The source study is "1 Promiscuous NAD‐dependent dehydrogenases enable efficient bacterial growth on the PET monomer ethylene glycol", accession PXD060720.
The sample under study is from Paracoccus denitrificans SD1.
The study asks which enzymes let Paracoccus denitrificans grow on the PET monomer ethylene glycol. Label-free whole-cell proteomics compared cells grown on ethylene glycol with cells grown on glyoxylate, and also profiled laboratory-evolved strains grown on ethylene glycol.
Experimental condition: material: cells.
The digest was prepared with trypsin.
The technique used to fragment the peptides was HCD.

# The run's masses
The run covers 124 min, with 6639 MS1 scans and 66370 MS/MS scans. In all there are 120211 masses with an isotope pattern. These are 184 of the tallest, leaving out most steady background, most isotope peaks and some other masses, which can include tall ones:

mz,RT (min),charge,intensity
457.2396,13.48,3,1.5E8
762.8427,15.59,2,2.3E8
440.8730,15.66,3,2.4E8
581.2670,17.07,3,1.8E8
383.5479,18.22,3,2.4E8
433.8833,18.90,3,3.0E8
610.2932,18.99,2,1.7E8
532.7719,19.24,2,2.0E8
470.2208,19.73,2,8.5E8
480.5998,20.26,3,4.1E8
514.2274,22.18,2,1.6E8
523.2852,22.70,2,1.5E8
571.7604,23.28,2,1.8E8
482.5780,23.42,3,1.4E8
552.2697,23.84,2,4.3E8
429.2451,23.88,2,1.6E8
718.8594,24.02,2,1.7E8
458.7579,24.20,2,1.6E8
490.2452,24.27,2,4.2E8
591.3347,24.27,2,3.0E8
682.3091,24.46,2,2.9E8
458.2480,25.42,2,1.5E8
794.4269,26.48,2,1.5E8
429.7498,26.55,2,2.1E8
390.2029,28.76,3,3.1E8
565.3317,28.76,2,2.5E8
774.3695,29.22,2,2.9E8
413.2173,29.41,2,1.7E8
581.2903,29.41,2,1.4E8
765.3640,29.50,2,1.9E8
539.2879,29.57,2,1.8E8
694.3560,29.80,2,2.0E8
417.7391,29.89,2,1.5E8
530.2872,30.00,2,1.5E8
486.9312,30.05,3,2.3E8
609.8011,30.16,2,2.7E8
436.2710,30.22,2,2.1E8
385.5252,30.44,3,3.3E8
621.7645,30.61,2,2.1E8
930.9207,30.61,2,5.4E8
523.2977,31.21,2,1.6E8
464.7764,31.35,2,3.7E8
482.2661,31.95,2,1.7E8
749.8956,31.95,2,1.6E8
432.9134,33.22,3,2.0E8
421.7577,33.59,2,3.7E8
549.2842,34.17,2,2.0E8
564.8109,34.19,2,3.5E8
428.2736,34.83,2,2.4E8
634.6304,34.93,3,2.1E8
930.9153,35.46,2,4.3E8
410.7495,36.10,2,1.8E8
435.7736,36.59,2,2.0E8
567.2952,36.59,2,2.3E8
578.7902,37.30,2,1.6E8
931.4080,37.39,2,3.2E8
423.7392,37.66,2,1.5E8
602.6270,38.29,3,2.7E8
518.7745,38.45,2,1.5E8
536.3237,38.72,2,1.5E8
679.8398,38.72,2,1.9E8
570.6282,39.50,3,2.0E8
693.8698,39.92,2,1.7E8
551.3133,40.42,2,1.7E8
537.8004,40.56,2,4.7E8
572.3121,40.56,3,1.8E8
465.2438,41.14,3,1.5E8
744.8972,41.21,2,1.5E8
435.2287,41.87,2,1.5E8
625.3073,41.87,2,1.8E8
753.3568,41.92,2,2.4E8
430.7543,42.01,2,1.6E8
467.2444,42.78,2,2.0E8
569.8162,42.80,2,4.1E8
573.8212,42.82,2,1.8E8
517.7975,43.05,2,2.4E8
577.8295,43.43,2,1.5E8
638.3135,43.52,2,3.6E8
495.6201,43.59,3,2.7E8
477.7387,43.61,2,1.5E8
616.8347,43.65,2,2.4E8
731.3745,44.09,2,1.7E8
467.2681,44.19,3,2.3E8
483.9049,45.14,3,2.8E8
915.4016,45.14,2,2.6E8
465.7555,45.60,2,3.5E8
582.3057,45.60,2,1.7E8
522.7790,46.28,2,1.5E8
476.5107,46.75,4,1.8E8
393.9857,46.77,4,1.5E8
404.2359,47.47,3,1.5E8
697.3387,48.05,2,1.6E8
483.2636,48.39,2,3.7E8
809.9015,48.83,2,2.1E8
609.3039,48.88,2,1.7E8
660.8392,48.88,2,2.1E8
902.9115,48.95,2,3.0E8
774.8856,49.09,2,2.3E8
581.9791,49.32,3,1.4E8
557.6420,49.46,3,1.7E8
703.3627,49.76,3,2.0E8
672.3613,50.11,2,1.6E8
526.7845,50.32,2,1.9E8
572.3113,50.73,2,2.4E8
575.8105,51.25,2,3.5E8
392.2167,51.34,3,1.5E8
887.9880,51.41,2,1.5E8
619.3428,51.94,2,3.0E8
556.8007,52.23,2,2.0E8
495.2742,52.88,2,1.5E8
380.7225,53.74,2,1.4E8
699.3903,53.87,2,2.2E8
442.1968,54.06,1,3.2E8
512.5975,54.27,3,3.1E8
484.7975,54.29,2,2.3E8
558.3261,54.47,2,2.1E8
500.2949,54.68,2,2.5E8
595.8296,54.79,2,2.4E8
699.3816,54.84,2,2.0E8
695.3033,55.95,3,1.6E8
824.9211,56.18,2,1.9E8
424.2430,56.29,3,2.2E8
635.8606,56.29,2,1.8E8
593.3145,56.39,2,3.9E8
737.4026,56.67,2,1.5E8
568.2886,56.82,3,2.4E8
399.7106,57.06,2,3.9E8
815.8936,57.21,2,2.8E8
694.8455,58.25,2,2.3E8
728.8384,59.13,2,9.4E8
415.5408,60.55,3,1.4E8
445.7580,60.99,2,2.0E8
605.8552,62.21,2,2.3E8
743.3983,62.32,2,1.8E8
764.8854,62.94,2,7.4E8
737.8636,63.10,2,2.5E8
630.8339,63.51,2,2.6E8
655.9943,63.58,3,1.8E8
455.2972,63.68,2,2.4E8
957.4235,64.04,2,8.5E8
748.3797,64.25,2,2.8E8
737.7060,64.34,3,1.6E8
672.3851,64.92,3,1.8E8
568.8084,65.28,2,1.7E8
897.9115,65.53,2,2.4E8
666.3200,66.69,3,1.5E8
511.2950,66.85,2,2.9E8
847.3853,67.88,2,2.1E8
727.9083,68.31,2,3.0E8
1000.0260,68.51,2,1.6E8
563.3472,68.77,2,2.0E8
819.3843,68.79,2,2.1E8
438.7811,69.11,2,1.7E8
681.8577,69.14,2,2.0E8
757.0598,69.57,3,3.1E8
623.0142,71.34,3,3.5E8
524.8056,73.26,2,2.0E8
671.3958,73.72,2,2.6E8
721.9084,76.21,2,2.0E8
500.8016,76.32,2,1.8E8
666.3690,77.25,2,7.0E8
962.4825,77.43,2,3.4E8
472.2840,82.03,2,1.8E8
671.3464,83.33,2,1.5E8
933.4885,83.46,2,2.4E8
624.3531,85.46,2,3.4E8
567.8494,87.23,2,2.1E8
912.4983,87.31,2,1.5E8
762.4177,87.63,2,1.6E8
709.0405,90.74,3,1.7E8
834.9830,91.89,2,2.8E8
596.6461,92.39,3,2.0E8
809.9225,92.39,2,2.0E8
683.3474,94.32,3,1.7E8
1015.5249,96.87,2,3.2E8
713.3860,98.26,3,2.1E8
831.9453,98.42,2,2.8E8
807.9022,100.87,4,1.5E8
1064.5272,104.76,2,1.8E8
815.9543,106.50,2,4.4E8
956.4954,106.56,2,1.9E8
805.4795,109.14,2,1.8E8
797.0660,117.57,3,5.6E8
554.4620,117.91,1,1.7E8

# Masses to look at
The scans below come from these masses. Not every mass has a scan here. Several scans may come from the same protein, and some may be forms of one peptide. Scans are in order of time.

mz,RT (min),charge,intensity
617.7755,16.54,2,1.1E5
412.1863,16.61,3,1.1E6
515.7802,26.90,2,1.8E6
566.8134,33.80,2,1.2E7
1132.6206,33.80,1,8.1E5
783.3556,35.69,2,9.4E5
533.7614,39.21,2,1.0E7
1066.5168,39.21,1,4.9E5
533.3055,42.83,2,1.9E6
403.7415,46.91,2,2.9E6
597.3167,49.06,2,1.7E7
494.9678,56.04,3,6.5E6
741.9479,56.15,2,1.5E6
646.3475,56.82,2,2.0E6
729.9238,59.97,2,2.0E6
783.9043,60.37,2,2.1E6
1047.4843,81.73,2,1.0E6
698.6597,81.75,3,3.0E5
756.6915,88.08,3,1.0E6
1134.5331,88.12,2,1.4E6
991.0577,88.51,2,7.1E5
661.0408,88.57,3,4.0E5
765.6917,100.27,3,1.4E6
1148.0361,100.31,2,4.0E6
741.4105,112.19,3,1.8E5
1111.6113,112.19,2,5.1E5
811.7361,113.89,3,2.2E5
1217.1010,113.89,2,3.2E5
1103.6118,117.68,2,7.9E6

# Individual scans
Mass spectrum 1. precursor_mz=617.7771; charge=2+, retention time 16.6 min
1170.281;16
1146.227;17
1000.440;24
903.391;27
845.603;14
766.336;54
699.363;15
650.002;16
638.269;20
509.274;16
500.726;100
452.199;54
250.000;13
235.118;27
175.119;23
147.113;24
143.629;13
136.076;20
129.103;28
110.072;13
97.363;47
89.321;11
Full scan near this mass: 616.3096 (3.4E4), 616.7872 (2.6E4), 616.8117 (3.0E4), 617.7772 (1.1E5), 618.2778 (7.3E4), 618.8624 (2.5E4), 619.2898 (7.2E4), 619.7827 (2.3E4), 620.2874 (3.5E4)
Call: AYPHQMSGGMR [0.99]
Source protein: Oligopeptide/dipeptide ABC transporter, ATPase subunit (Pden_0236, A1AYK6)
Identified fragments: 500.73 (y9^2+); 452.20 (y8^2+); 766.34 (y7); 235.12 (internal PH); 903.39 (y8); 1000.44 (y9); 175.12 (y1); 136.08 (imm. Y); 638.27 (y6); 110.07 (imm. H)

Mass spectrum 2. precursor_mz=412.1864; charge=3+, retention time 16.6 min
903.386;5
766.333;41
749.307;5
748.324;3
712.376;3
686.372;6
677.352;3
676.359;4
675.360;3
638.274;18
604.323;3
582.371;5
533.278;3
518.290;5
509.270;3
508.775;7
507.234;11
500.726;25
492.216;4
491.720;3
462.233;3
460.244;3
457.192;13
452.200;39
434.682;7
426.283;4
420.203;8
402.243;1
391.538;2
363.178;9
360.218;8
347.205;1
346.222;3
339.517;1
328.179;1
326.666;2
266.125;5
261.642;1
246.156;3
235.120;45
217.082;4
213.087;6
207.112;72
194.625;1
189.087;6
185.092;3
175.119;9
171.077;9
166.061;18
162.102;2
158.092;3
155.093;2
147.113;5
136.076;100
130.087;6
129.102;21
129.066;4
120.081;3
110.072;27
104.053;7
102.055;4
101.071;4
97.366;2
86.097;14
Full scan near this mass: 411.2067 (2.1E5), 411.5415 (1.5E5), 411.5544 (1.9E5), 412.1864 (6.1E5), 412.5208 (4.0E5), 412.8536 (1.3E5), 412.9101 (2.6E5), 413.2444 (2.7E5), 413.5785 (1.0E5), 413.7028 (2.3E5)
Same neutral mass as scan 1, in a different charge state and at about the same time. The peaks in common include that scan's y1, y6, y7, y8, y8^2+ and y9^2+.
Call: AYPHQMSGGMR [0.99]
Source protein: Oligopeptide/dipeptide ABC transporter, ATPase subunit (Pden_0236, A1AYK6)
Identified fragments: 136.08 (imm. Y); 207.11 (a2); 235.12 (internal PH); 766.33 (y7); 452.20 (y8^2+); 110.07 (imm. H); 500.73 (y9^2+); 638.27 (y6); 507.23 (y5); 175.12 (y1); 363.18 (y3); 420.20 (y4); 104.05 (imm. M); 749.31 (y7-NH3); 266.13 (internal HQ); 903.39 (y8); 101.07 (imm. Q); 492.22 (y9-NH3^2+); 748.32 (y7-H2O); 491.72 (y9-H2O^2+); 158.09 (y1-NH3)
Apparently also in the isolation window: RGLVVGHVQSGK, 3+, precursor 412.91. Ions: 147.11 (y1); 426.28 (b4); 518.29 (y5); 582.37 (b6); 712.38 (y7)

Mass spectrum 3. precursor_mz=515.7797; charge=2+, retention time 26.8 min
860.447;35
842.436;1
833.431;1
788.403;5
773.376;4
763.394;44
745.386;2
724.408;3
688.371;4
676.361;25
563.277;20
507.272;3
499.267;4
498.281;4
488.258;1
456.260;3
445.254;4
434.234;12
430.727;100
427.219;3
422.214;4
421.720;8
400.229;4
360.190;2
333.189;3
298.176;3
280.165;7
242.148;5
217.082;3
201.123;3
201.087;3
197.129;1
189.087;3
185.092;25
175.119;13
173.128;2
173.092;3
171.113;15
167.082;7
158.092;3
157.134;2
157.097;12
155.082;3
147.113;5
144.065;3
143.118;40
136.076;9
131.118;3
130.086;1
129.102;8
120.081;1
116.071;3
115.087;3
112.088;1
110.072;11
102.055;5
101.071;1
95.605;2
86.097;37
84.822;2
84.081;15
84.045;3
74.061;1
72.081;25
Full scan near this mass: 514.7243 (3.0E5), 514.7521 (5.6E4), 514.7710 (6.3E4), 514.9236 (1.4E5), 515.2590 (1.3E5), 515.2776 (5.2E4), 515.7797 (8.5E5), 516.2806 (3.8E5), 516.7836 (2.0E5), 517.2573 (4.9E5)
Call: AVPSLETSAR [0.99]
Source protein: Oligopeptide/dipeptide ABC transporter, ATPase subunit (Pden_0236, A1AYK6)
Identified fragments: 430.73 (y8^2+); 763.39 (y7); 143.12 (a2); 86.10 (imm. L/I); 860.45 (y8); 72.08 (imm. V); 676.36 (y6); 185.09 (internal PS); 563.28 (y5); 171.11 (b2); 175.12 (y1); 157.10 (internal PS-CO); 434.23 (y4); 421.72 (y8-H2O^2+); 280.17 (internal PSL-H2O); 167.08 (internal PS-H2O); 102.06 (imm. E); 422.21 (y8-NH3^2+); 201.12 (internal SL); 298.18 (internal PSL); 333.19 (y3); 189.09 (internal TS); 84.05 (imm. E-H2O); 507.27 (precursor-NH3^2+); 427.22 (internal PSLE); 158.09 (y1-NH3); 173.13 (internal SL-CO); 745.39 (y7-H2O); 112.09 (imm. R-NH3); 197.13 (internal VP); 74.06 (imm. T); 842.44 (y8-H2O)

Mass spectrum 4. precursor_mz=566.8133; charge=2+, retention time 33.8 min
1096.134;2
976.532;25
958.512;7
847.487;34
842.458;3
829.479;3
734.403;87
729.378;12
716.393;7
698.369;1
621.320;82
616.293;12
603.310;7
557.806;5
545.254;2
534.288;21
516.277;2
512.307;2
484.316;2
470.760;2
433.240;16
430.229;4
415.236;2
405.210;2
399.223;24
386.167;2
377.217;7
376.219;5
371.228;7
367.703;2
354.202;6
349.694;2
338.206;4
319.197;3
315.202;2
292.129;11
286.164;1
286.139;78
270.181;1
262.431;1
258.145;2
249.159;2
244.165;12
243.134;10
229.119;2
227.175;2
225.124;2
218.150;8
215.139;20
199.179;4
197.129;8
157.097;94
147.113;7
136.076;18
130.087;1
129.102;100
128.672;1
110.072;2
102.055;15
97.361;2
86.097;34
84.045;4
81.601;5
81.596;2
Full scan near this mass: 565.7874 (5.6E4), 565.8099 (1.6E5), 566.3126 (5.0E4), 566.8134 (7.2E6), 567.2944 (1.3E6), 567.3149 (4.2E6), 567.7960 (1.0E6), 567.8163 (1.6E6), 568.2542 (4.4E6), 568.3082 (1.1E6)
Call: GVEILSTGGTAK [0.99]
Source protein: Bifunctional purine biosynthesis protein PurH (purH, A1B5K8)
Identified fragments: 129.10 (a2); 157.10 (b2); 734.40 (y8); 621.32 (y7); 286.14 (b3); 847.49 (y9); 86.10 (imm. L/I); 976.53 (y10); 399.22 (b4); 534.29 (y6); 215.14 (internal EI-CO); 433.24 (y5); 102.06 (imm. E); 243.13 (internal EI); 218.15 (y2); 147.11 (y1); 958.51 (y10-H2O); 716.39 (y8-H2O); 603.31 (y7-H2O); 371.23 (a4); 557.81 (precursor-H2O^2+); 376.22 (y4); 84.05 (imm. E-H2O); 199.18 (internal IL-CO); 319.20 (y3); 829.48 (y9-H2O); 227.18 (internal IL); 258.15 (a3); 225.12 (internal EI-H2O); 512.31 (b5); 367.70 (y8^2+); 516.28 (y6-H2O); 229.12 (internal VE); 130.09 (y1-NH3)

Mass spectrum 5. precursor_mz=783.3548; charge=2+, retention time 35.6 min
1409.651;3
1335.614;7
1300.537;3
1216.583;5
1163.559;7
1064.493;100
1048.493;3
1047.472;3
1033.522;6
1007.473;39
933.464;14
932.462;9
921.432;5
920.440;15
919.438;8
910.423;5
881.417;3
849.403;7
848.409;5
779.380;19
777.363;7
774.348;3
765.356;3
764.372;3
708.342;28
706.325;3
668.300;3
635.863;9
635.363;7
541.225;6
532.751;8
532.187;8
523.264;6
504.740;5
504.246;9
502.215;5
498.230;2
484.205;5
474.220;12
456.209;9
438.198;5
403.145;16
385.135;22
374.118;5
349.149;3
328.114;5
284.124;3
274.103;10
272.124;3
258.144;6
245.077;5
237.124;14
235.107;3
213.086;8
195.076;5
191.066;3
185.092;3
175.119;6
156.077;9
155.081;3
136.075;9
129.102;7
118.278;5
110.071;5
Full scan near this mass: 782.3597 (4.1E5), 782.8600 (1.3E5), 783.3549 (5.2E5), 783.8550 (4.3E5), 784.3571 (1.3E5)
Call: ETDGVGPMAGQSNFR [0.99]
Source protein: Cell division protein FtsA (ftsA, A1BAK8)
Identified fragments: 1064.49 (y10); 1007.47 (y9); 708.34 (y6); 385.14 (b4-H2O); 779.38 (y7); 403.15 (b4); 474.22 (a5); 274.10 (internal TDG); 504.25 (y9^2+); 532.75 (y10^2+); 213.09 (b2-H2O); 1163.56 (y11); 1335.61 (y13); 523.26 (y4); 541.23 (b6-H2O); 175.12 (y1); 502.22 (b5); 910.42 (y8); 328.11 (b3-H2O); 484.21 (b5-H2O); 1047.47 (y10-NH3); 774.35 (precursor-H2O^2+); 272.12 (internal DGV); 349.15 (internal SNF); 155.08 (internal GP)

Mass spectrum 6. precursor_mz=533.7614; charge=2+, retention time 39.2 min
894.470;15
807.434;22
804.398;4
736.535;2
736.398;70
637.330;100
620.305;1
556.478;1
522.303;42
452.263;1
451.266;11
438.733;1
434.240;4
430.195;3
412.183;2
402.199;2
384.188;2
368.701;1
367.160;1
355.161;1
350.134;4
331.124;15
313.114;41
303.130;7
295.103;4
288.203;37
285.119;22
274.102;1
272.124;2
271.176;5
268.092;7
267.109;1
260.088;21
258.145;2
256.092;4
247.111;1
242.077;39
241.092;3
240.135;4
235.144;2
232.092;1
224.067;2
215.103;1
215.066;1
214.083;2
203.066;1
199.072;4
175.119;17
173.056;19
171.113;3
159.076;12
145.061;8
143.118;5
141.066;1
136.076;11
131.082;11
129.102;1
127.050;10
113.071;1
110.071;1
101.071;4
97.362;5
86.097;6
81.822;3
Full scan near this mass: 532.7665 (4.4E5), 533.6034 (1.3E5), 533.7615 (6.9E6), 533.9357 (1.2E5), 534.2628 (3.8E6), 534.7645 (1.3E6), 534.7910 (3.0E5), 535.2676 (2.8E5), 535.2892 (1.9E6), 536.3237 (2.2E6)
Call: GDSAVDAYLR [0.99]
Source protein: Bifunctional purine biosynthesis protein PurH (purH, A1B5K8)
Identified fragments: 637.33 (y5); 736.40 (y6); 522.30 (y4); 313.11 (b4-H2O); 242.08 (b3-H2O); 288.20 (y2); 807.43 (y7); 260.09 (b3); 173.06 (b2); 175.12 (y1); 894.47 (y8); 331.12 (b4); 159.08 (internal SA); 451.27 (y3); 131.08 (internal SA-CO); 136.08 (imm. Y); 145.06 (a2); 303.13 (a4); 86.10 (imm. L/I); 143.12 (internal AV-CO); 271.18 (y2-NH3); 240.14 (internal SAV-H2O); 434.24 (y3-NH3); 350.13 (internal DAY); 256.09 (internal DSA-H2O); 171.11 (internal AV); 430.20 (b5); 258.15 (internal SAV); 402.20 (a5); 412.18 (b5-H2O); 215.10 (internal VD); 368.70 (y6^2+); 438.73 (y8-H2O^2+); 141.07 (internal SA-H2O); 203.07 (internal DS); 274.10 (internal DSA); 620.31 (y5-NH3); 232.09 (a3)

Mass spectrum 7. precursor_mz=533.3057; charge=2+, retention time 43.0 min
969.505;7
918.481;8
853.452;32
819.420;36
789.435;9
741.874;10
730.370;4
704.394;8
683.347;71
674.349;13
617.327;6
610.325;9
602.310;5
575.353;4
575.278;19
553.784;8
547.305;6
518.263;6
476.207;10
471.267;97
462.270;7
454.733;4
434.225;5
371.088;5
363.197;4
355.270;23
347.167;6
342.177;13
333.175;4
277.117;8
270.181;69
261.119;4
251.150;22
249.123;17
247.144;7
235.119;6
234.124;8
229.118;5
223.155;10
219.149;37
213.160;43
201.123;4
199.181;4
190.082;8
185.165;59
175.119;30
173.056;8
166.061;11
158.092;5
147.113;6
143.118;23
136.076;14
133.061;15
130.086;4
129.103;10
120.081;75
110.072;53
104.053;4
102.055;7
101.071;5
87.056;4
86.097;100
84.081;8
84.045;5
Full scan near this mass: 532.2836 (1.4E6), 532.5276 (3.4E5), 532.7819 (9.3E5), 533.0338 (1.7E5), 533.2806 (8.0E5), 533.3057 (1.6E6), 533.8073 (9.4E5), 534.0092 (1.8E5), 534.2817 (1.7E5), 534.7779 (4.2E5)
Call: LVGIPDPQAR [0.99]
Source protein: Oligopeptide/dipeptide ABC transporter, ATPase subunit (Pden_0236, A1AYK6)
Identified fragments: 86.10 (imm. L/I); 471.27 (y4); 683.35 (y6); 270.18 (b3); 185.17 (a2); 213.16 (b2); 853.45 (y8); 175.12 (y1); 342.18 (y6^2+); 158.09 (y1-NH3); 84.05 (imm. Q-NH3); 101.07 (imm. Q); 333.18 (y6-H2O^2+)
Apparently also in the isolation window: FVDELVSTR, 2+, precursor 533.28. Ions: 247.14 (b2); 363.20 (y3); 462.27 (y4); 575.35 (y5); 704.39 (y6); 819.42 (y7)

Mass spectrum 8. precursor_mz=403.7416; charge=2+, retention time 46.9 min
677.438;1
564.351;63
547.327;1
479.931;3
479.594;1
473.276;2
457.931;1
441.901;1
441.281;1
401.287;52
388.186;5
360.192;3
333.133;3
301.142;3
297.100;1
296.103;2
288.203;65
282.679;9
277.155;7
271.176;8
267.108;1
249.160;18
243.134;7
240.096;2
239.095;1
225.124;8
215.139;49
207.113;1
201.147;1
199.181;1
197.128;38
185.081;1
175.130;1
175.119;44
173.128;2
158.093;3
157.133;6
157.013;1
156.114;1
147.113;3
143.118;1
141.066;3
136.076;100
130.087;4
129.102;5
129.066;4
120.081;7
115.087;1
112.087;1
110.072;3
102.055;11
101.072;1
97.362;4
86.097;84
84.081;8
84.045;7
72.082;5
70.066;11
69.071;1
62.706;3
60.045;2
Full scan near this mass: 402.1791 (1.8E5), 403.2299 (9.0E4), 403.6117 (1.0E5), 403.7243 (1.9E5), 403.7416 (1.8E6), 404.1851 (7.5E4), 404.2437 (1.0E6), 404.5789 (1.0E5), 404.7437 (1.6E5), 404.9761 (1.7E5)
Call: unassigned

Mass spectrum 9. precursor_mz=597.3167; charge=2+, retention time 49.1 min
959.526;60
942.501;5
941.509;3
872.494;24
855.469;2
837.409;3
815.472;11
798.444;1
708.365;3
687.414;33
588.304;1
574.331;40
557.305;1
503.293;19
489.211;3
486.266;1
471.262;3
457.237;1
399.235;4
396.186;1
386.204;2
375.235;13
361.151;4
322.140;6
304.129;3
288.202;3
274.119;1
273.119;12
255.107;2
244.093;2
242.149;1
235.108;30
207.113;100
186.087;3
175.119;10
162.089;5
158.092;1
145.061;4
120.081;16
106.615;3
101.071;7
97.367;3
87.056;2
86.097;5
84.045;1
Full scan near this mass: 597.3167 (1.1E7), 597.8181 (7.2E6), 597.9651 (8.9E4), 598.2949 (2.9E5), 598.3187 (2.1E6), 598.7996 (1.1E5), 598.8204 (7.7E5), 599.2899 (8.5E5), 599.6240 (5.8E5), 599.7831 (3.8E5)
Call: SFSGQLAQSLR [0.99]
Source protein: Bifunctional purine biosynthesis protein PurH (purH, A1B5K8)
Identified fragments: 207.11 (a2); 959.53 (y9); 574.33 (y5); 687.41 (y6); 235.11 (b2); 872.49 (y8); 503.29 (y4); 120.08 (imm. F); 375.24 (y3); 273.12 (internal SGQ); 815.47 (y7); 175.12 (y1); 101.07 (imm. Q); 322.14 (b3); 86.10 (imm. L/I); 942.50 (y9-NH3); 361.15 (b4-H2O); 145.06 (internal SG); 399.24 (y7-H2O^2+); 304.13 (b3-H2O); 288.20 (y2); 186.09 (internal GQ); 941.51 (y9-H2O); 489.21 (b5-H2O); 471.26 (y9-H2O^2+); 386.20 (internal SGQL); 855.47 (y8-NH3); 255.11 (internal SGQ-H2O); 798.44 (y7-NH3); 486.27 (y4-NH3); 557.31 (y5-NH3); 242.15 (internal QL); 84.05 (imm. Q-NH3); 158.09 (y1-NH3)

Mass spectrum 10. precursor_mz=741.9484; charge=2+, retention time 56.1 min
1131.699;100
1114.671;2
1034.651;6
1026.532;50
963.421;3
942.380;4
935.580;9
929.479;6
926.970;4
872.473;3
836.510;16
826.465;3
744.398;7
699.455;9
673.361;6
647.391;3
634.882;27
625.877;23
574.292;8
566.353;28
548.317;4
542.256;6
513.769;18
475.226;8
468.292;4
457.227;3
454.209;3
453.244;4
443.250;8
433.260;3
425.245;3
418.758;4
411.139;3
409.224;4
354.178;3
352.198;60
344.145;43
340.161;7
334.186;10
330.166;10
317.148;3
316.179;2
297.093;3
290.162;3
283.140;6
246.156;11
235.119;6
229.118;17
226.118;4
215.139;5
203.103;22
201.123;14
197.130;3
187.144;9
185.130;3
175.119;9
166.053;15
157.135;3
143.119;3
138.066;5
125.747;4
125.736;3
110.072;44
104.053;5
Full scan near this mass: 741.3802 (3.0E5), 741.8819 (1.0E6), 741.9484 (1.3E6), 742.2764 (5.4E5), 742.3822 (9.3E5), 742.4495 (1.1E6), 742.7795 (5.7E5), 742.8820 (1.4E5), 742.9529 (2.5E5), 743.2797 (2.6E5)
Call: TLHPVVHGGLLALR [0.99]
Source protein: Bifunctional purine biosynthesis protein PurH (purH, A1B5K8)
Identified fragments: 1131.70 (y11); 352.20 (b3); 110.07 (imm. H); 566.35 (y11^2+); 634.88 (y12^2+); 836.51 (y8); 334.19 (b3-H2O); 699.46 (y7); 187.14 (a2); 175.12 (y1); 935.58 (y9); 1034.65 (y10); 235.12 (internal HP); 215.14 (b2); 468.29 (y9^2+); 548.32 (b5); 418.76 (y8^2+); 647.39 (b6); 185.13 (internal LA); 197.13 (b2-H2O); 157.14 (internal LA-CO); 1114.67 (y11-NH3)
Apparently also in the isolation window: TLDLIAAQNPQNPS, 2+, precursor 741.38. Ions: 203.10 (y2); 317.15 (y3); 330.17 (b3); 443.25 (b4); 542.26 (y5); 826.47 (b8)

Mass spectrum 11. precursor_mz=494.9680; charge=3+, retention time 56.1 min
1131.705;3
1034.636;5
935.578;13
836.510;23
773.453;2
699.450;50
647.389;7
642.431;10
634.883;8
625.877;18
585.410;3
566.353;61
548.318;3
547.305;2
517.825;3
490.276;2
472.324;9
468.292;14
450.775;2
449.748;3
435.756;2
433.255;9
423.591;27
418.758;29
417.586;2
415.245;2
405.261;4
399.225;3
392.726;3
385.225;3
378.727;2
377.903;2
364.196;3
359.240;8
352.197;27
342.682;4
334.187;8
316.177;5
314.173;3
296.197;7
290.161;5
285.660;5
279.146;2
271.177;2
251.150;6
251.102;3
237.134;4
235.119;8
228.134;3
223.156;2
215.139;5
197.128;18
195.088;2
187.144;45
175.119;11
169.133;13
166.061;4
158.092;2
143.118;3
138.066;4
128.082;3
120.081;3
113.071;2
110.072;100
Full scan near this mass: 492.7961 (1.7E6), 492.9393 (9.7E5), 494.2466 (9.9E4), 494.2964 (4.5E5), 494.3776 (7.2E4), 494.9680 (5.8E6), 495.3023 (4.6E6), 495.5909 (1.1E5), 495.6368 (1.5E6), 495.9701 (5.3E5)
Same neutral mass as scan 10, at another charge and at about the same time. Recurring here: that scan's y7, y8, y8^2+, y9, y9^2+, y11, y11^2+ and y12^2+.
Call: TLHPVVHGGLLALR [0.99]
Source protein: Bifunctional purine biosynthesis protein PurH (purH, A1B5K8)
Identified fragments: 110.07 (imm. H); 566.35 (y11^2+); 699.45 (y7); 187.14 (a2); 418.76 (y8^2+); 423.59 (y12^3+); 352.20 (b3); 836.51 (y8); 197.13 (b2-H2O); 468.29 (y9^2+); 935.58 (y9); 175.12 (y1); 642.43 (y6); 433.26 (internal HPVV); 472.32 (y4); 235.12 (internal HP); 334.19 (b3-H2O); 634.88 (y12^2+); 359.24 (y3); 296.20 (internal PVV); 647.39 (b6); 251.15 (internal LH); 215.14 (b2); 237.13 (internal VH); 585.41 (y5); 517.83 (y10^2+); 228.13 (internal GGL); 392.73 (b7^2+); 1131.71 (y11); 449.75 (b9^2+); 548.32 (b5); 195.09 (internal HG); 223.16 (internal LH-CO); 377.90 (y11^3+); 271.18 (y2-NH3); 490.28 (internal PVVHG); 158.09 (y1-NH3)

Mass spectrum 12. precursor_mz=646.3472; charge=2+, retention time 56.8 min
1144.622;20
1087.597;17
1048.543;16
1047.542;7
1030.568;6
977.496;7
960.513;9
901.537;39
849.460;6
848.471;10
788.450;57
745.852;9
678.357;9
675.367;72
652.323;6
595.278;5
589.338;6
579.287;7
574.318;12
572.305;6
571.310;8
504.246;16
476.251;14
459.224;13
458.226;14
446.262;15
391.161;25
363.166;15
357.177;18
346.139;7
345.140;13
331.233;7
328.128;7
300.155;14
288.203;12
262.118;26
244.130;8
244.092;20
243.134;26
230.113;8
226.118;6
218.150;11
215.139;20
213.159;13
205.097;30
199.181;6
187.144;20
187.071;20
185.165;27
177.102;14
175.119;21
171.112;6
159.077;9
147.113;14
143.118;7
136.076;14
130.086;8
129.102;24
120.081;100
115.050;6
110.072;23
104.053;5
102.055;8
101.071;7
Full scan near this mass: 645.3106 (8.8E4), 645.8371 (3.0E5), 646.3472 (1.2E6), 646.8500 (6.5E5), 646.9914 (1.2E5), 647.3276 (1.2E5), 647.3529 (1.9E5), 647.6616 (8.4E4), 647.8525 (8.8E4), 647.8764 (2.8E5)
Call: FGGELITQDIAK [0.99]
Source protein: Cell division protein FtsA (ftsA, A1BAK8)
Identified fragments: 120.08 (imm. F); 675.37 (y6); 788.45 (y7); 901.54 (y8); 205.10 (b2); 262.12 (b3); 243.13 (internal EL); 391.16 (b4); 129.10 (y1-H2O); 187.07 (internal GE); 244.09 (internal QD); 187.14 (internal IT-CO); 1144.62 (y11); 215.14 (internal IT); 357.18 (internal QDI); 1087.60 (y10); 504.25 (b5); 363.17 (a4); 446.26 (y4); 147.11 (y1); 300.16 (internal GEL); 458.23 (internal ITQD); 476.25 (a5); 177.10 (a2); 345.14 (internal TQD); 574.32 (y5); 218.15 (y2); 159.08 (internal GE-CO); 130.09 (y1-NH3); 230.11 (internal TQ); 102.06 (imm. E); 331.23 (y3); 101.07 (imm. Q); 115.05 (internal GG); 1030.57 (y9)

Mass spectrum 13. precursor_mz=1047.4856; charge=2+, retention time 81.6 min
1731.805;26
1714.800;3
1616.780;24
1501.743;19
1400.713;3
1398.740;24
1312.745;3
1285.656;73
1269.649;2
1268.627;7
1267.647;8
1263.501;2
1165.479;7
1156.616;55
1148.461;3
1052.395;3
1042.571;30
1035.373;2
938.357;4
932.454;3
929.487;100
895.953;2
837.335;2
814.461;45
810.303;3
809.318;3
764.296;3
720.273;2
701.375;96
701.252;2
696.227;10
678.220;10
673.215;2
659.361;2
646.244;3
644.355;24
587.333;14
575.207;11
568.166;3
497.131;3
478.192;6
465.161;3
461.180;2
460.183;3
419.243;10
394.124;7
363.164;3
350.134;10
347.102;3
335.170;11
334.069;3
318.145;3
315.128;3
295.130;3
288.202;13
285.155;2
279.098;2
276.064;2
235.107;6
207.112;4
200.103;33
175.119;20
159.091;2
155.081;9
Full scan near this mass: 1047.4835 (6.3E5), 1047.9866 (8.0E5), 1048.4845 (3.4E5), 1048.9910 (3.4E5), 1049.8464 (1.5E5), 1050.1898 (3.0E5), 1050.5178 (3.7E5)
Call: GAAYDDCIENIDIGGPAMIR [0.90]
Source protein: Bifunctional purine biosynthesis protein PurH (purH, A1B5K8)
Identified fragments: 929.49 (y9); 701.38 (y7); 1285.66 (y12); 1156.62 (y11); 814.46 (y8); 200.10 (b3); 1042.57 (y10); 1731.81 (y16); 1398.74 (y13); 644.36 (y6); 1616.78 (y15); 175.12 (y1); 1501.74 (y14); 587.33 (y5); 288.20 (y2); 335.17 (a4); 575.21 (b6-H2O); 419.24 (y3); 350.13 (internal AYD); 696.23 (b7); 678.22 (b7-H2O); 155.08 (internal GP); 1267.65 (y12-H2O); 1268.63 (y12-NH3); 394.12 (internal YDD); 1165.48 (b11); 235.11 (internal AY); 478.19 (b5); 938.36 (b9); 207.11 (internal AY-CO); 1148.46 (b11-NH3); 465.16 (internal AYDD); 460.18 (b5-H2O); 497.13 (internal YDDC); 1052.40 (b10); 334.07 (internal DDC); 809.32 (b8); 363.16 (b4); 279.10 (internal YD); 1035.37 (b10-NH3)

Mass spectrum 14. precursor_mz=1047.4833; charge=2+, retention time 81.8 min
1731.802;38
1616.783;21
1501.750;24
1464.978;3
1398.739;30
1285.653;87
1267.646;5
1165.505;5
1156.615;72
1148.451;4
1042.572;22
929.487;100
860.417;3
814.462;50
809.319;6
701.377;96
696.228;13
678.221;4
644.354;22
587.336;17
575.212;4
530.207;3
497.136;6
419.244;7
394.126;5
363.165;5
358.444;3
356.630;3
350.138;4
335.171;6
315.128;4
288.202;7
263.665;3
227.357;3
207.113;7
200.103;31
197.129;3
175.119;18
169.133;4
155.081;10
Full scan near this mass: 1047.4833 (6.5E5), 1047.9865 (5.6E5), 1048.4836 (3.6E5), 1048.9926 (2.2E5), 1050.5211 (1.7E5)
The same precursor as scan 13 and at about the same time. The peaks in common include scan 13's y9, y10, y11, y12, y13, y14, y15 and y16.
Call: GAAYDDCIENIDIGGPAMIR [0.90]
Source protein: Bifunctional purine biosynthesis protein PurH (purH, A1B5K8)
Identified fragments: 929.49 (y9); 701.38 (y7); 1285.65 (y12); 1156.62 (y11); 814.46 (y8); 1731.80 (y16); 200.10 (b3); 1398.74 (y13); 1501.75 (y14); 644.35 (y6); 1042.57 (y10); 1616.78 (y15); 175.12 (y1); 587.34 (y5); 696.23 (b7); 155.08 (internal GP); 288.20 (y2); 419.24 (y3); 809.32 (b8); 335.17 (a4); 497.14 (internal YDDC); 1267.65 (y12-H2O); 394.13 (internal YDD); 363.17 (b4); 1148.45 (b11-NH3); 678.22 (b7-H2O); 575.21 (b6-H2O)

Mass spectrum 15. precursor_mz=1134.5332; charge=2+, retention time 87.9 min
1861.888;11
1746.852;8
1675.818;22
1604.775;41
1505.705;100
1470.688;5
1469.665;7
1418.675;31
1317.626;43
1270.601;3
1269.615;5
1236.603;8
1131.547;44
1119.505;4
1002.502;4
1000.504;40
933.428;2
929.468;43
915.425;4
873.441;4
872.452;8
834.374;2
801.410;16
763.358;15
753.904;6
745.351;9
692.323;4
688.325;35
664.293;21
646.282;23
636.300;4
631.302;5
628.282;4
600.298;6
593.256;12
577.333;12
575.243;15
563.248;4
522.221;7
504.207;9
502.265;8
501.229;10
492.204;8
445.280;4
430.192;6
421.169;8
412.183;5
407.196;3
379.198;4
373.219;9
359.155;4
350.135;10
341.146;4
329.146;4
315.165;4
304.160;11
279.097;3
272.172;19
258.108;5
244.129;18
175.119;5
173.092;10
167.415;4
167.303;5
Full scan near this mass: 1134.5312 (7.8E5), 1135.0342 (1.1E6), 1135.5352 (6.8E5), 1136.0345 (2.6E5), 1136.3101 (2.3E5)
Call: TAAYDAAVSTWMAGAIGEETPR [0.99]
Source protein: Bifunctional purine biosynthesis protein PurH (purH, A1B5K8)
Identified fragments: 1505.71 (y14); 1131.55 (y11); 1317.63 (y12); 929.47 (y9); 1604.78 (y15); 1000.50 (y10); 688.33 (y6); 1418.68 (y13); 646.28 (b7-H2O); 1675.82 (y16); 664.29 (b7); 272.17 (y2); 244.13 (b3); 801.41 (y7); 763.36 (b8); 575.24 (b6-H2O); 593.26 (b6); 1861.89 (y18); 173.09 (b2); 350.14 (internal AYD); 373.22 (y3); 504.21 (b5-H2O); 745.35 (b8-H2O); 421.17 (internal AAYD); 1746.85 (y17); 872.45 (y8); 502.27 (y4); 522.22 (b5); 175.12 (y1); 258.11 (internal DAA); 631.30 (y5); 1119.51 (b11-H2O); 636.30 (a7); 379.20 (a4); 279.10 (internal YD); 407.20 (b4); 933.43 (b10-H2O)

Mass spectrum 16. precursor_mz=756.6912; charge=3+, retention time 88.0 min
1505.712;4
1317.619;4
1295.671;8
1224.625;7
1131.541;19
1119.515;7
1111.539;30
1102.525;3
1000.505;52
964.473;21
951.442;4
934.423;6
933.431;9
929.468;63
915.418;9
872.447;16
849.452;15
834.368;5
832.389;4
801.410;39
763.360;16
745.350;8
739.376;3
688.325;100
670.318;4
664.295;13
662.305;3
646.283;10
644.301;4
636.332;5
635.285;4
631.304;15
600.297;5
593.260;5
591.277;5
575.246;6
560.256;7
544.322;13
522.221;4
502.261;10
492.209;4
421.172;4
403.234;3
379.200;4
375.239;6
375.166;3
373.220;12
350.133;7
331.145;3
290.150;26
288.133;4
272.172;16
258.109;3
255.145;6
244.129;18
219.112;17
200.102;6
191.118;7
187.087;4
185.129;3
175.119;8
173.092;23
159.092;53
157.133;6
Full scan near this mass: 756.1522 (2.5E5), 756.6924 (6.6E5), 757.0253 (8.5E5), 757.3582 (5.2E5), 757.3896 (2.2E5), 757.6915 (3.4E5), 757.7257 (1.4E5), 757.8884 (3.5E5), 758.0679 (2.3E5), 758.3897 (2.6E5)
The same neutral mass as scan 15, in a different charge state and at about the same time. The peaks in common include scan 15's y6, y7, y8, y9, y10, y11, y12 and y14.
Call: TAAYDAAVSTWMAGAIGEETPR [0.99]
Source protein: Bifunctional purine biosynthesis protein PurH (purH, A1B5K8)
Identified fragments: 688.33 (y6); 929.47 (y9); 159.09 (imm. W); 1000.51 (y10); 801.41 (y7); 173.09 (b2); 1131.54 (y11); 244.13 (b3); 763.36 (b8); 872.45 (y8); 272.17 (y2); 631.30 (y5); 664.30 (b7); 373.22 (y3); 646.28 (b7-H2O); 502.26 (y4); 933.43 (b10-H2O); 745.35 (b8-H2O); 175.12 (y1); 350.13 (internal AYD); 1119.52 (b11-H2O); 255.15 (y2-NH3); 157.13 (internal AI-CO); 575.25 (b6-H2O); 200.10 (internal AGA); 593.26 (b6); 1317.62 (y12); 288.13 (internal TW); 1505.71 (y14); 670.32 (y6-H2O); 522.22 (b5); 832.39 (b9-H2O); 421.17 (internal AAYD); 951.44 (b10); 258.11 (internal DAA); 185.13 (internal AI); 331.15 (internal MAGA); 375.17 (internal STW)
Apparently also in the isolation window: FAALFDGGVFNEVK, 2+, precursor 757.39. Ions: 219.11 (b2); 290.15 (b3); 403.23 (b4); 636.33 (y5); 849.45 (y8); 964.47 (y9); 1111.54 (y10); 1224.63 (y11)

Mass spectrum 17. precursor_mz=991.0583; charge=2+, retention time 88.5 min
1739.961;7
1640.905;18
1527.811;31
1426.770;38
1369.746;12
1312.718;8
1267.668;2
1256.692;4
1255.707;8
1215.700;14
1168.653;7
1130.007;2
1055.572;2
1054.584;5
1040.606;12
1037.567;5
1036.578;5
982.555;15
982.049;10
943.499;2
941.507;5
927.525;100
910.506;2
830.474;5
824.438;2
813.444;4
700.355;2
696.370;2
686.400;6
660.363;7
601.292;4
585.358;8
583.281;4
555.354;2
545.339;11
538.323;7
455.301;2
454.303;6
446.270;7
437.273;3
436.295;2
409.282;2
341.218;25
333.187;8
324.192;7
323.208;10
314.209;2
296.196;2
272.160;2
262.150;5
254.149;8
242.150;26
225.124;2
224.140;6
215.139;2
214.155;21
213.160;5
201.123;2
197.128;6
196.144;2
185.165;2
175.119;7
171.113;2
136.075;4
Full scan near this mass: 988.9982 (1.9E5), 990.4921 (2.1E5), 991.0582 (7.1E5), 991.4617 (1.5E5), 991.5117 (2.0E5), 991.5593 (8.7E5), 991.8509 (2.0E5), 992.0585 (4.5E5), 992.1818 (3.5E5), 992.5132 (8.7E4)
Call: QIVLTGGGSQIPGLDVLASR [0.99]
Source protein: Cell division protein FtsA (ftsA, A1BAK8)
Identified fragments: 927.53 (y9); 1426.77 (y15); 1527.81 (y16); 242.15 (b2); 341.22 (b3); 214.16 (a2); 1640.91 (y17); 982.56 (precursor-NH3^2+); 1040.61 (y10); 1369.75 (y14); 545.34 (y5); 982.05 (precursor-H2O^2+); 323.21 (b3-H2O); 254.15 (internal LTG-H2O); 1255.71 (y12); 333.19 (y3); 1312.72 (y13); 660.36 (y6); 1739.96 (y18); 324.19 (b3-NH3); 1168.65 (y11); 538.32 (b5-NH3); 175.12 (y1); 446.27 (y4); 197.13 (internal LT-H2O); 454.30 (b4); 224.14 (b2-H2O); 830.47 (y8); 1036.58 (b11-H2O); 941.51 (b10); 262.15 (y2); 1037.57 (b11-NH3); 1054.58 (b11); 213.16 (internal IV); 813.44 (b9); 437.27 (b4-NH3); 910.51 (y9-NH3); 296.20 (internal VLT-H2O); 436.30 (b4-H2O); 555.35 (b5); 185.17 (internal IV-CO); 314.21 (internal VLT); 215.14 (internal LT); 272.16 (internal LTG); 171.11 (internal GL); 225.12 (b2-NH3)

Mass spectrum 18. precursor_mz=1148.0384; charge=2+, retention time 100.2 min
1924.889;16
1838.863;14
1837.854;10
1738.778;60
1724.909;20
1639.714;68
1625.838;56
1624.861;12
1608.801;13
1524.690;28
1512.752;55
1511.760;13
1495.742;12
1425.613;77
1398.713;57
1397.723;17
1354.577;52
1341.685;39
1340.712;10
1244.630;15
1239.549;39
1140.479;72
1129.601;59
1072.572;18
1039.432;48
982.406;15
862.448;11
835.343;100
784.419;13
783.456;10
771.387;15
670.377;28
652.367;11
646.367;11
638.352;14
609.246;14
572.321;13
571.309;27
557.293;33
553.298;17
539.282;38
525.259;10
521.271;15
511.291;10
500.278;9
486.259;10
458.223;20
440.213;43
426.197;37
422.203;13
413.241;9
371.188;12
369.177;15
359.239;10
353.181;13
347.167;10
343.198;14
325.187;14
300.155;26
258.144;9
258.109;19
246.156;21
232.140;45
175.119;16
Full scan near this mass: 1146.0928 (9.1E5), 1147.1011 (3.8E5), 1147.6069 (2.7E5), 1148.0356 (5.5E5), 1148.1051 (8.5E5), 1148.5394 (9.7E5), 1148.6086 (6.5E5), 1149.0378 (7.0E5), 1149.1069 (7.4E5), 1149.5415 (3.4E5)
Call: EAGLSVVDVADVTGFPEMMDGR [0.99]
Source protein: Bifunctional purine biosynthesis protein PurH (purH, A1B5K8)
Identified fragments: 835.34 (y7); 1425.61 (y13); 1140.48 (y10); 1639.71 (y15); 1738.78 (y16); 1354.58 (y12); 1039.43 (y9); 232.14 (y2); 440.21 (b5-H2O); 1239.55 (y11); 539.28 (b6-H2O); 557.29 (b6); 1524.69 (y14); 458.22 (b5); 258.11 (b3); 1924.89 (y18); 175.12 (y1); 982.41 (y8); 771.39 (b8); 343.20 (a4); 1838.86 (y17 isotope); 638.35 (b7-H2O); 609.25 (y5); 353.18 (b4-H2O); 371.19 (b4); 1837.85 (y17); 347.17 (y3); 413.24 (internal VVDV); 258.14 (internal GLS)

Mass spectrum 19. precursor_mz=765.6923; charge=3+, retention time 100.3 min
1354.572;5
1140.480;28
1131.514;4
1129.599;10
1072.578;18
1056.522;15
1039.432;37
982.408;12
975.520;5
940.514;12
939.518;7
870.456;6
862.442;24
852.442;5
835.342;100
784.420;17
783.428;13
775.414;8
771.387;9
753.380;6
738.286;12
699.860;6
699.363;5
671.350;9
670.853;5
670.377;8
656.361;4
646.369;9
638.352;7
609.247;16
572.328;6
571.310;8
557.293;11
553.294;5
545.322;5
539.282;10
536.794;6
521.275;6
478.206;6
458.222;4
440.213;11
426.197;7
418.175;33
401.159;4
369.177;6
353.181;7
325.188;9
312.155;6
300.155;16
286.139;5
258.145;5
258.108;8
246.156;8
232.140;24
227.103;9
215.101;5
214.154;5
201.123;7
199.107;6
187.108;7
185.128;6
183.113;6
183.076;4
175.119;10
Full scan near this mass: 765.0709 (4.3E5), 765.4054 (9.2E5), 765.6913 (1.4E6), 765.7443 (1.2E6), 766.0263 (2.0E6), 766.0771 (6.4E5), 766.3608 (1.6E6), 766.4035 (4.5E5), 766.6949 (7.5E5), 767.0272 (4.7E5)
The same neutral mass as scan 18, in a different charge state and at about the same time. The peaks in common include scan 18's y1, y2, y5, y7, y8, y9, y10 and y12.
Call: EAGLSVVDVADVTGFPEMMDGR [0.99]
Source protein: Bifunctional purine biosynthesis protein PurH (purH, A1B5K8)
Identified fragments: 835.34 (y7); 1039.43 (y9); 418.18 (y7^2+); 1140.48 (y10); 232.14 (y2); 609.25 (y5); 1056.52 (b11); 982.41 (y8); 738.29 (y6); 557.29 (b6); 440.21 (b5-H2O); 175.12 (y1); 539.28 (b6-H2O); 771.39 (b8); 227.10 (internal PE); 258.11 (b3); 638.35 (b7-H2O); 187.11 (internal SV); 353.18 (b4-H2O); 201.12 (internal LS); 753.38 (b8-H2O); 183.11 (internal LS-H2O); 478.21 (y4); 870.46 (b9); 199.11 (internal PE-CO); 852.44 (b9-H2O); 1354.57 (y12); 215.10 (internal VD); 258.15 (internal GLS); 286.14 (internal DVA); 458.22 (b5); 656.36 (b7); 183.08 (b2-H2O)

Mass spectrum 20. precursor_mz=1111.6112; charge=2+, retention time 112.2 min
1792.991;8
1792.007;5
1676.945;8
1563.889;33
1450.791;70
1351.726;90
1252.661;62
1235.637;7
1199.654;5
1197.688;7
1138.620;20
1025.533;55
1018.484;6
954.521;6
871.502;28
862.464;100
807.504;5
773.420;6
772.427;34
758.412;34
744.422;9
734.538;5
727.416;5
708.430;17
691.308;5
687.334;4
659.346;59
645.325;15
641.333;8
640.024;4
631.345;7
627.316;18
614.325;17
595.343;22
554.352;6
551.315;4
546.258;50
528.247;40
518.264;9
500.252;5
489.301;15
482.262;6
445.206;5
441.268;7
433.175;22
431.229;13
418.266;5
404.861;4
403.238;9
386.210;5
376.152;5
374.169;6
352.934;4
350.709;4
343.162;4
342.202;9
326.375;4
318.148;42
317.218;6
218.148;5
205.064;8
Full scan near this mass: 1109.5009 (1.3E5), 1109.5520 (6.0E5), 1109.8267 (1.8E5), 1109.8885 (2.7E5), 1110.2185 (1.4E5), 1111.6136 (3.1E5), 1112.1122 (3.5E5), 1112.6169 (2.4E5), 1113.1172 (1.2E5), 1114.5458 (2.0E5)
Call: IGM[Oxidation]IDLLVVNLYPFEATVAK [0.99]
Source protein: Bifunctional purine biosynthesis protein PurH (purH, A1B5K8)
Identified fragments: 862.46 (y8); 1351.73 (y12); 1450.79 (y13); 1252.66 (y11); 659.35 (b6); 1025.53 (y9); 546.26 (b5); 318.15 (b3); 528.25 (b5-H2O); 772.43 (b7); 1563.89 (y14); 871.50 (b8); 595.34 (b6-CH4SO); 433.18 (internal GM[Oxidation]ID); 1138.62 (y10); 708.43 (b7-CH4SO); 489.30 (y5); 645.33 (internal PFEATV); 431.23 (b4); 518.26 (a5); 342.20 (internal IDL); 403.24 (a4); 641.33 (b6-H2O); 1676.95 (y15); 205.06 (internal GM[Oxidation]); 441.27 (internal DLLV); 1197.69 (b11); 1235.64 (y11-NH3); 631.35 (a6); 482.26 (b5-CH4SO); 374.17 (internal PFE); 317.22 (y3); 1792.01 (y16); 445.21 (internal PFEA); 418.27 (y4); 218.15 (y2); 376.15 (internal M[Oxidation]ID)

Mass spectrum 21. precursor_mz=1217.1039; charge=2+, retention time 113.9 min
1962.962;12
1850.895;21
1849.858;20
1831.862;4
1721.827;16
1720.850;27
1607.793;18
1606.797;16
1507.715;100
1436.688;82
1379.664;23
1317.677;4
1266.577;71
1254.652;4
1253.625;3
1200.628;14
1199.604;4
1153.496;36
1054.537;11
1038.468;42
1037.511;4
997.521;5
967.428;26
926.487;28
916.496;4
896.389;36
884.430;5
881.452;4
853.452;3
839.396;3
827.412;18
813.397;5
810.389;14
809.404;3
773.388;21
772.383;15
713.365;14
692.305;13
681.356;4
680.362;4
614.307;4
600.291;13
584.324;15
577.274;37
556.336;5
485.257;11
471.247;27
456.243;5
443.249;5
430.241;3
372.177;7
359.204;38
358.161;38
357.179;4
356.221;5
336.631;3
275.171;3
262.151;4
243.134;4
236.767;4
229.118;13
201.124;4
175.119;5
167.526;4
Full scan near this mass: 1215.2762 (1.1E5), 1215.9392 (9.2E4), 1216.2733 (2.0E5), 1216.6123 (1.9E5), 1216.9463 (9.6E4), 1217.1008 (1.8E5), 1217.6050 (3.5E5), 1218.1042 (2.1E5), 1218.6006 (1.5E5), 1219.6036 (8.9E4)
Call: VEEILENVAGILDAAGFDSMPSR [0.99]
Source protein: Cell division protein FtsA (ftsA, A1BAK8)
Identified fragments: 1507.72 (y15); 1436.69 (y14); 1266.58 (y12); 1038.47 (y10); 359.20 (y3); 358.16 (b3); 577.27 (y5); 896.39 (y8); 1153.50 (y11); 926.49 (b8); 471.25 (b4); 1720.85 (y17); 967.43 (y9); 1379.66 (y13); 1849.86 (y18); 1607.79 (y16 isotope); 827.41 (b7); 1606.80 (y16); 584.32 (b5); 713.37 (b6); 810.39 (b7-NH3); 692.31 (y6); 229.12 (b2); 1962.96 (y19); 1054.54 (b10); 485.26 (internal EEIL); 372.18 (internal EEI); 456.24 (internal LENV); 175.12 (y1); 997.52 (b9); 443.25 (a4); 556.34 (a5); 356.22 (internal EIL); 1831.86 (y18-H2O); 1037.51 (b10-NH3); 243.13 (internal EI); 357.18 (internal LEN); 201.12 (a2); 262.15 (y2); 809.40 (b7-H2O)

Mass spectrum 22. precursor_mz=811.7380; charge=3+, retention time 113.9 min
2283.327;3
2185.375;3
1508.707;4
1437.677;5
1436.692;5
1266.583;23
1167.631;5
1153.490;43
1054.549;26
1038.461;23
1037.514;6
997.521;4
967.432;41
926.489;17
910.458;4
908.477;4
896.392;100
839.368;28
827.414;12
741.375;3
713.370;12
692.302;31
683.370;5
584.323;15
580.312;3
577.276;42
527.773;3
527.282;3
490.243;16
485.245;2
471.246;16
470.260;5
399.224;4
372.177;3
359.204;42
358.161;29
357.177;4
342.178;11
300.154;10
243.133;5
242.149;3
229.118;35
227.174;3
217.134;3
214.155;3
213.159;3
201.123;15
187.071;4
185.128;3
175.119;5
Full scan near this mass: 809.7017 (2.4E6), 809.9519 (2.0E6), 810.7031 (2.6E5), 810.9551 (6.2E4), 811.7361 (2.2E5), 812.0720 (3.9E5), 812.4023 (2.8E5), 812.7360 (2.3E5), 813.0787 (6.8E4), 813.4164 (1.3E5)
Same neutral mass as scan 21, at another charge and at about the same time. Recurring here: that scan's y5, y6, y8, y9, y10, y11, y12 and y14.
Call: VEEILENVAGILDAAGFDSMPSR [0.99]
Source protein: Cell division protein FtsA (ftsA, A1BAK8)
Identified fragments: 896.39 (y8); 1153.49 (y11); 359.20 (y3); 577.28 (y5); 967.43 (y9); 229.12 (b2); 692.30 (y6); 358.16 (b3); 839.37 (y7); 1054.55 (b10); 1038.46 (y10); 1266.58 (y12); 926.49 (b8); 490.24 (y4); 471.25 (b4); 584.32 (b5); 201.12 (a2); 827.41 (b7); 713.37 (b6); 342.18 (y3-NH3); 300.15 (internal LDA); 1037.51 (b10-NH3); 470.26 (internal ILEN); 1167.63 (b11); 1436.69 (y14); 243.13 (internal EI); 175.12 (y1); 187.07 (internal DA); 399.22 (internal GILD); 997.52 (b9); 908.48 (b8-H2O); 357.18 (internal LEN); 227.17 (internal IL); 372.18 (internal EEI); 242.15 (internal AGI)

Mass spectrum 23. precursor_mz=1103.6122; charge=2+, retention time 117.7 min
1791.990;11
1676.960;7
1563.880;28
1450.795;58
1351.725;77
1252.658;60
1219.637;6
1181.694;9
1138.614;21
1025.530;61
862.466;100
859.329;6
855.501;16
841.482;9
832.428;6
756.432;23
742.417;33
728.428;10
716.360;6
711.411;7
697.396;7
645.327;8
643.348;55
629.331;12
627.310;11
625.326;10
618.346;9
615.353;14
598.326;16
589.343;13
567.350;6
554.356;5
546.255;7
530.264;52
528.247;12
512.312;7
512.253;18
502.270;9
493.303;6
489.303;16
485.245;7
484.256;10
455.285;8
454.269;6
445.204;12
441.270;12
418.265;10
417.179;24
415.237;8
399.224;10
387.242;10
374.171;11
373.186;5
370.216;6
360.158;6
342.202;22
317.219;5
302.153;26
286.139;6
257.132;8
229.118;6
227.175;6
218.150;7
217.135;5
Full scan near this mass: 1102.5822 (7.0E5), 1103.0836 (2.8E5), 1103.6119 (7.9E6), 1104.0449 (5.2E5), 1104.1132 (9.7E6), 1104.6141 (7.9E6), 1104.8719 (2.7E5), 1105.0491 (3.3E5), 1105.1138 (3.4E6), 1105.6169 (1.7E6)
Compared with scan 20, this peptide measures about 16.00 Da lighter. Recurring here: that scan's y9, y10, y11, y12, y13, y14, y15 and y16. Shifted by that mass: scan 20's b3 to 302.15, b4 to 415.24, b5 to 530.26, b6 to 643.35, b7 to 756.43.
Call: IGMIDLLVVNLYPFEATVAK [0.99]
Source protein: Bifunctional purine biosynthesis protein PurH (purH, A1B5K8)
Identified fragments: 862.47 (y8); 1351.73 (y12); 1025.53 (y9); 1252.66 (y11); 1450.80 (y13); 643.35 (b6); 530.26 (b5); 1563.88 (y14); 302.15 (b3); 417.18 (internal GMID); 756.43 (b7); 342.20 (internal IDL); 1138.61 (y10); 512.25 (b5-H2O); 489.30 (y5); 855.50 (b8); 615.35 (a6); 441.27 (internal DLLV); 1791.99 (y16); 374.17 (internal PFE); 387.24 (a4); 418.27 (y4); 502.27 (a5); 1181.69 (b11); 618.35 (y6); 415.24 (b4); 645.33 (internal PFEATV); 455.29 (internal IDLL); 546.26 (internal PFEAT); 218.15 (y2); 1676.96 (y15); 229.12 (internal ID); 227.18 (internal LL); 360.16 (internal MID); 317.22 (y3)

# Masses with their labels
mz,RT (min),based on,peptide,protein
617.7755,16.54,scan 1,AYPHQMSGGMR,"Oligopeptide/dipeptide ABC transporter, ATPase subunit (A1AYK6)"
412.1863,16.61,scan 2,AYPHQMSGGMR,"Oligopeptide/dipeptide ABC transporter, ATPase subunit (A1AYK6)"
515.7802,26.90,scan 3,AVPSLETSAR,"Oligopeptide/dipeptide ABC transporter, ATPase subunit (A1AYK6)"
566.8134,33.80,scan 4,GVEILSTGGTAK,purH
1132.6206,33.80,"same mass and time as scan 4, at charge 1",GVEILSTGGTAK,purH
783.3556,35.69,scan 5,ETDGVGPMAGQSNFR,ftsA
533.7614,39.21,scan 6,GDSAVDAYLR,purH
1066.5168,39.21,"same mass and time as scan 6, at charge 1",GDSAVDAYLR,purH
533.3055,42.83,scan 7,LVGIPDPQAR,"Oligopeptide/dipeptide ABC transporter, ATPase subunit (A1AYK6)"
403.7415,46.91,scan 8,unknown,-
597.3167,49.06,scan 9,SFSGQLAQSLR,purH
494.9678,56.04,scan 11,TLHPVVHGGLLALR,purH
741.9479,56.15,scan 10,TLHPVVHGGLLALR,purH
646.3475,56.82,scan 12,FGGELITQDIAK,ftsA
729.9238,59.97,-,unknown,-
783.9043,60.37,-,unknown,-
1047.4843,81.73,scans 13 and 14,GAAYDDCIENIDIGGPAMIR,purH
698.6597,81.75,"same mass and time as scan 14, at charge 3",GAAYDDCIENIDIGGPAMIR,purH
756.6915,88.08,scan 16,TAAYDAAVSTWMAGAIGEETPR,purH
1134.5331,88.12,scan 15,TAAYDAAVSTWMAGAIGEETPR,purH
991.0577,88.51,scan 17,QIVLTGGGSQIPGLDVLASR,ftsA
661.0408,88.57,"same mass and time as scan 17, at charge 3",QIVLTGGGSQIPGLDVLASR,ftsA
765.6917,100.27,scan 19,EAGLSVVDVADVTGFPEMMDGR,purH
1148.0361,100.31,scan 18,EAGLSVVDVADVTGFPEMMDGR,purH
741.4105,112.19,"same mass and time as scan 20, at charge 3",IGM[Oxidation]IDLLVVNLYPFEATVAK,purH
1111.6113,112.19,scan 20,IGM[Oxidation]IDLLVVNLYPFEATVAK,purH
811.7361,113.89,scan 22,VEEILENVAGILDAAGFDSMPSR,ftsA
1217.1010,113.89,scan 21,VEEILENVAGILDAAGFDSMPSR,ftsA
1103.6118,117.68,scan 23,IGMIDLLVVNLYPFEATVAK,purH

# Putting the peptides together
- Scans 1, 2, 3 and 7: 3 peptides of Oligopeptide/dipeptide ABC transporter, ATPase subunit (Pden_0236, A1AYK6). These scans cover residues 140-149, 152-162 and 259-268 of its 332 residues.
- Scans 4, 6, 9, 10, 11, 13, 14, 15, 16, 18, 19, 20 and 23: 8 peptides of Bifunctional purine biosynthesis protein PurH (purH, A1B5K8). These scans cover residues 31-42, 46-67, 70-83, 97-136, 184-205, 208-218 and 290-299 of its 529 residues.
- Scans 5, 12, 17, 21 and 22: 4 peptides of Cell division protein FtsA (ftsA, A1BAK8). These scans cover residues 49-63, 263-274 and 333-375 of its 444 residues.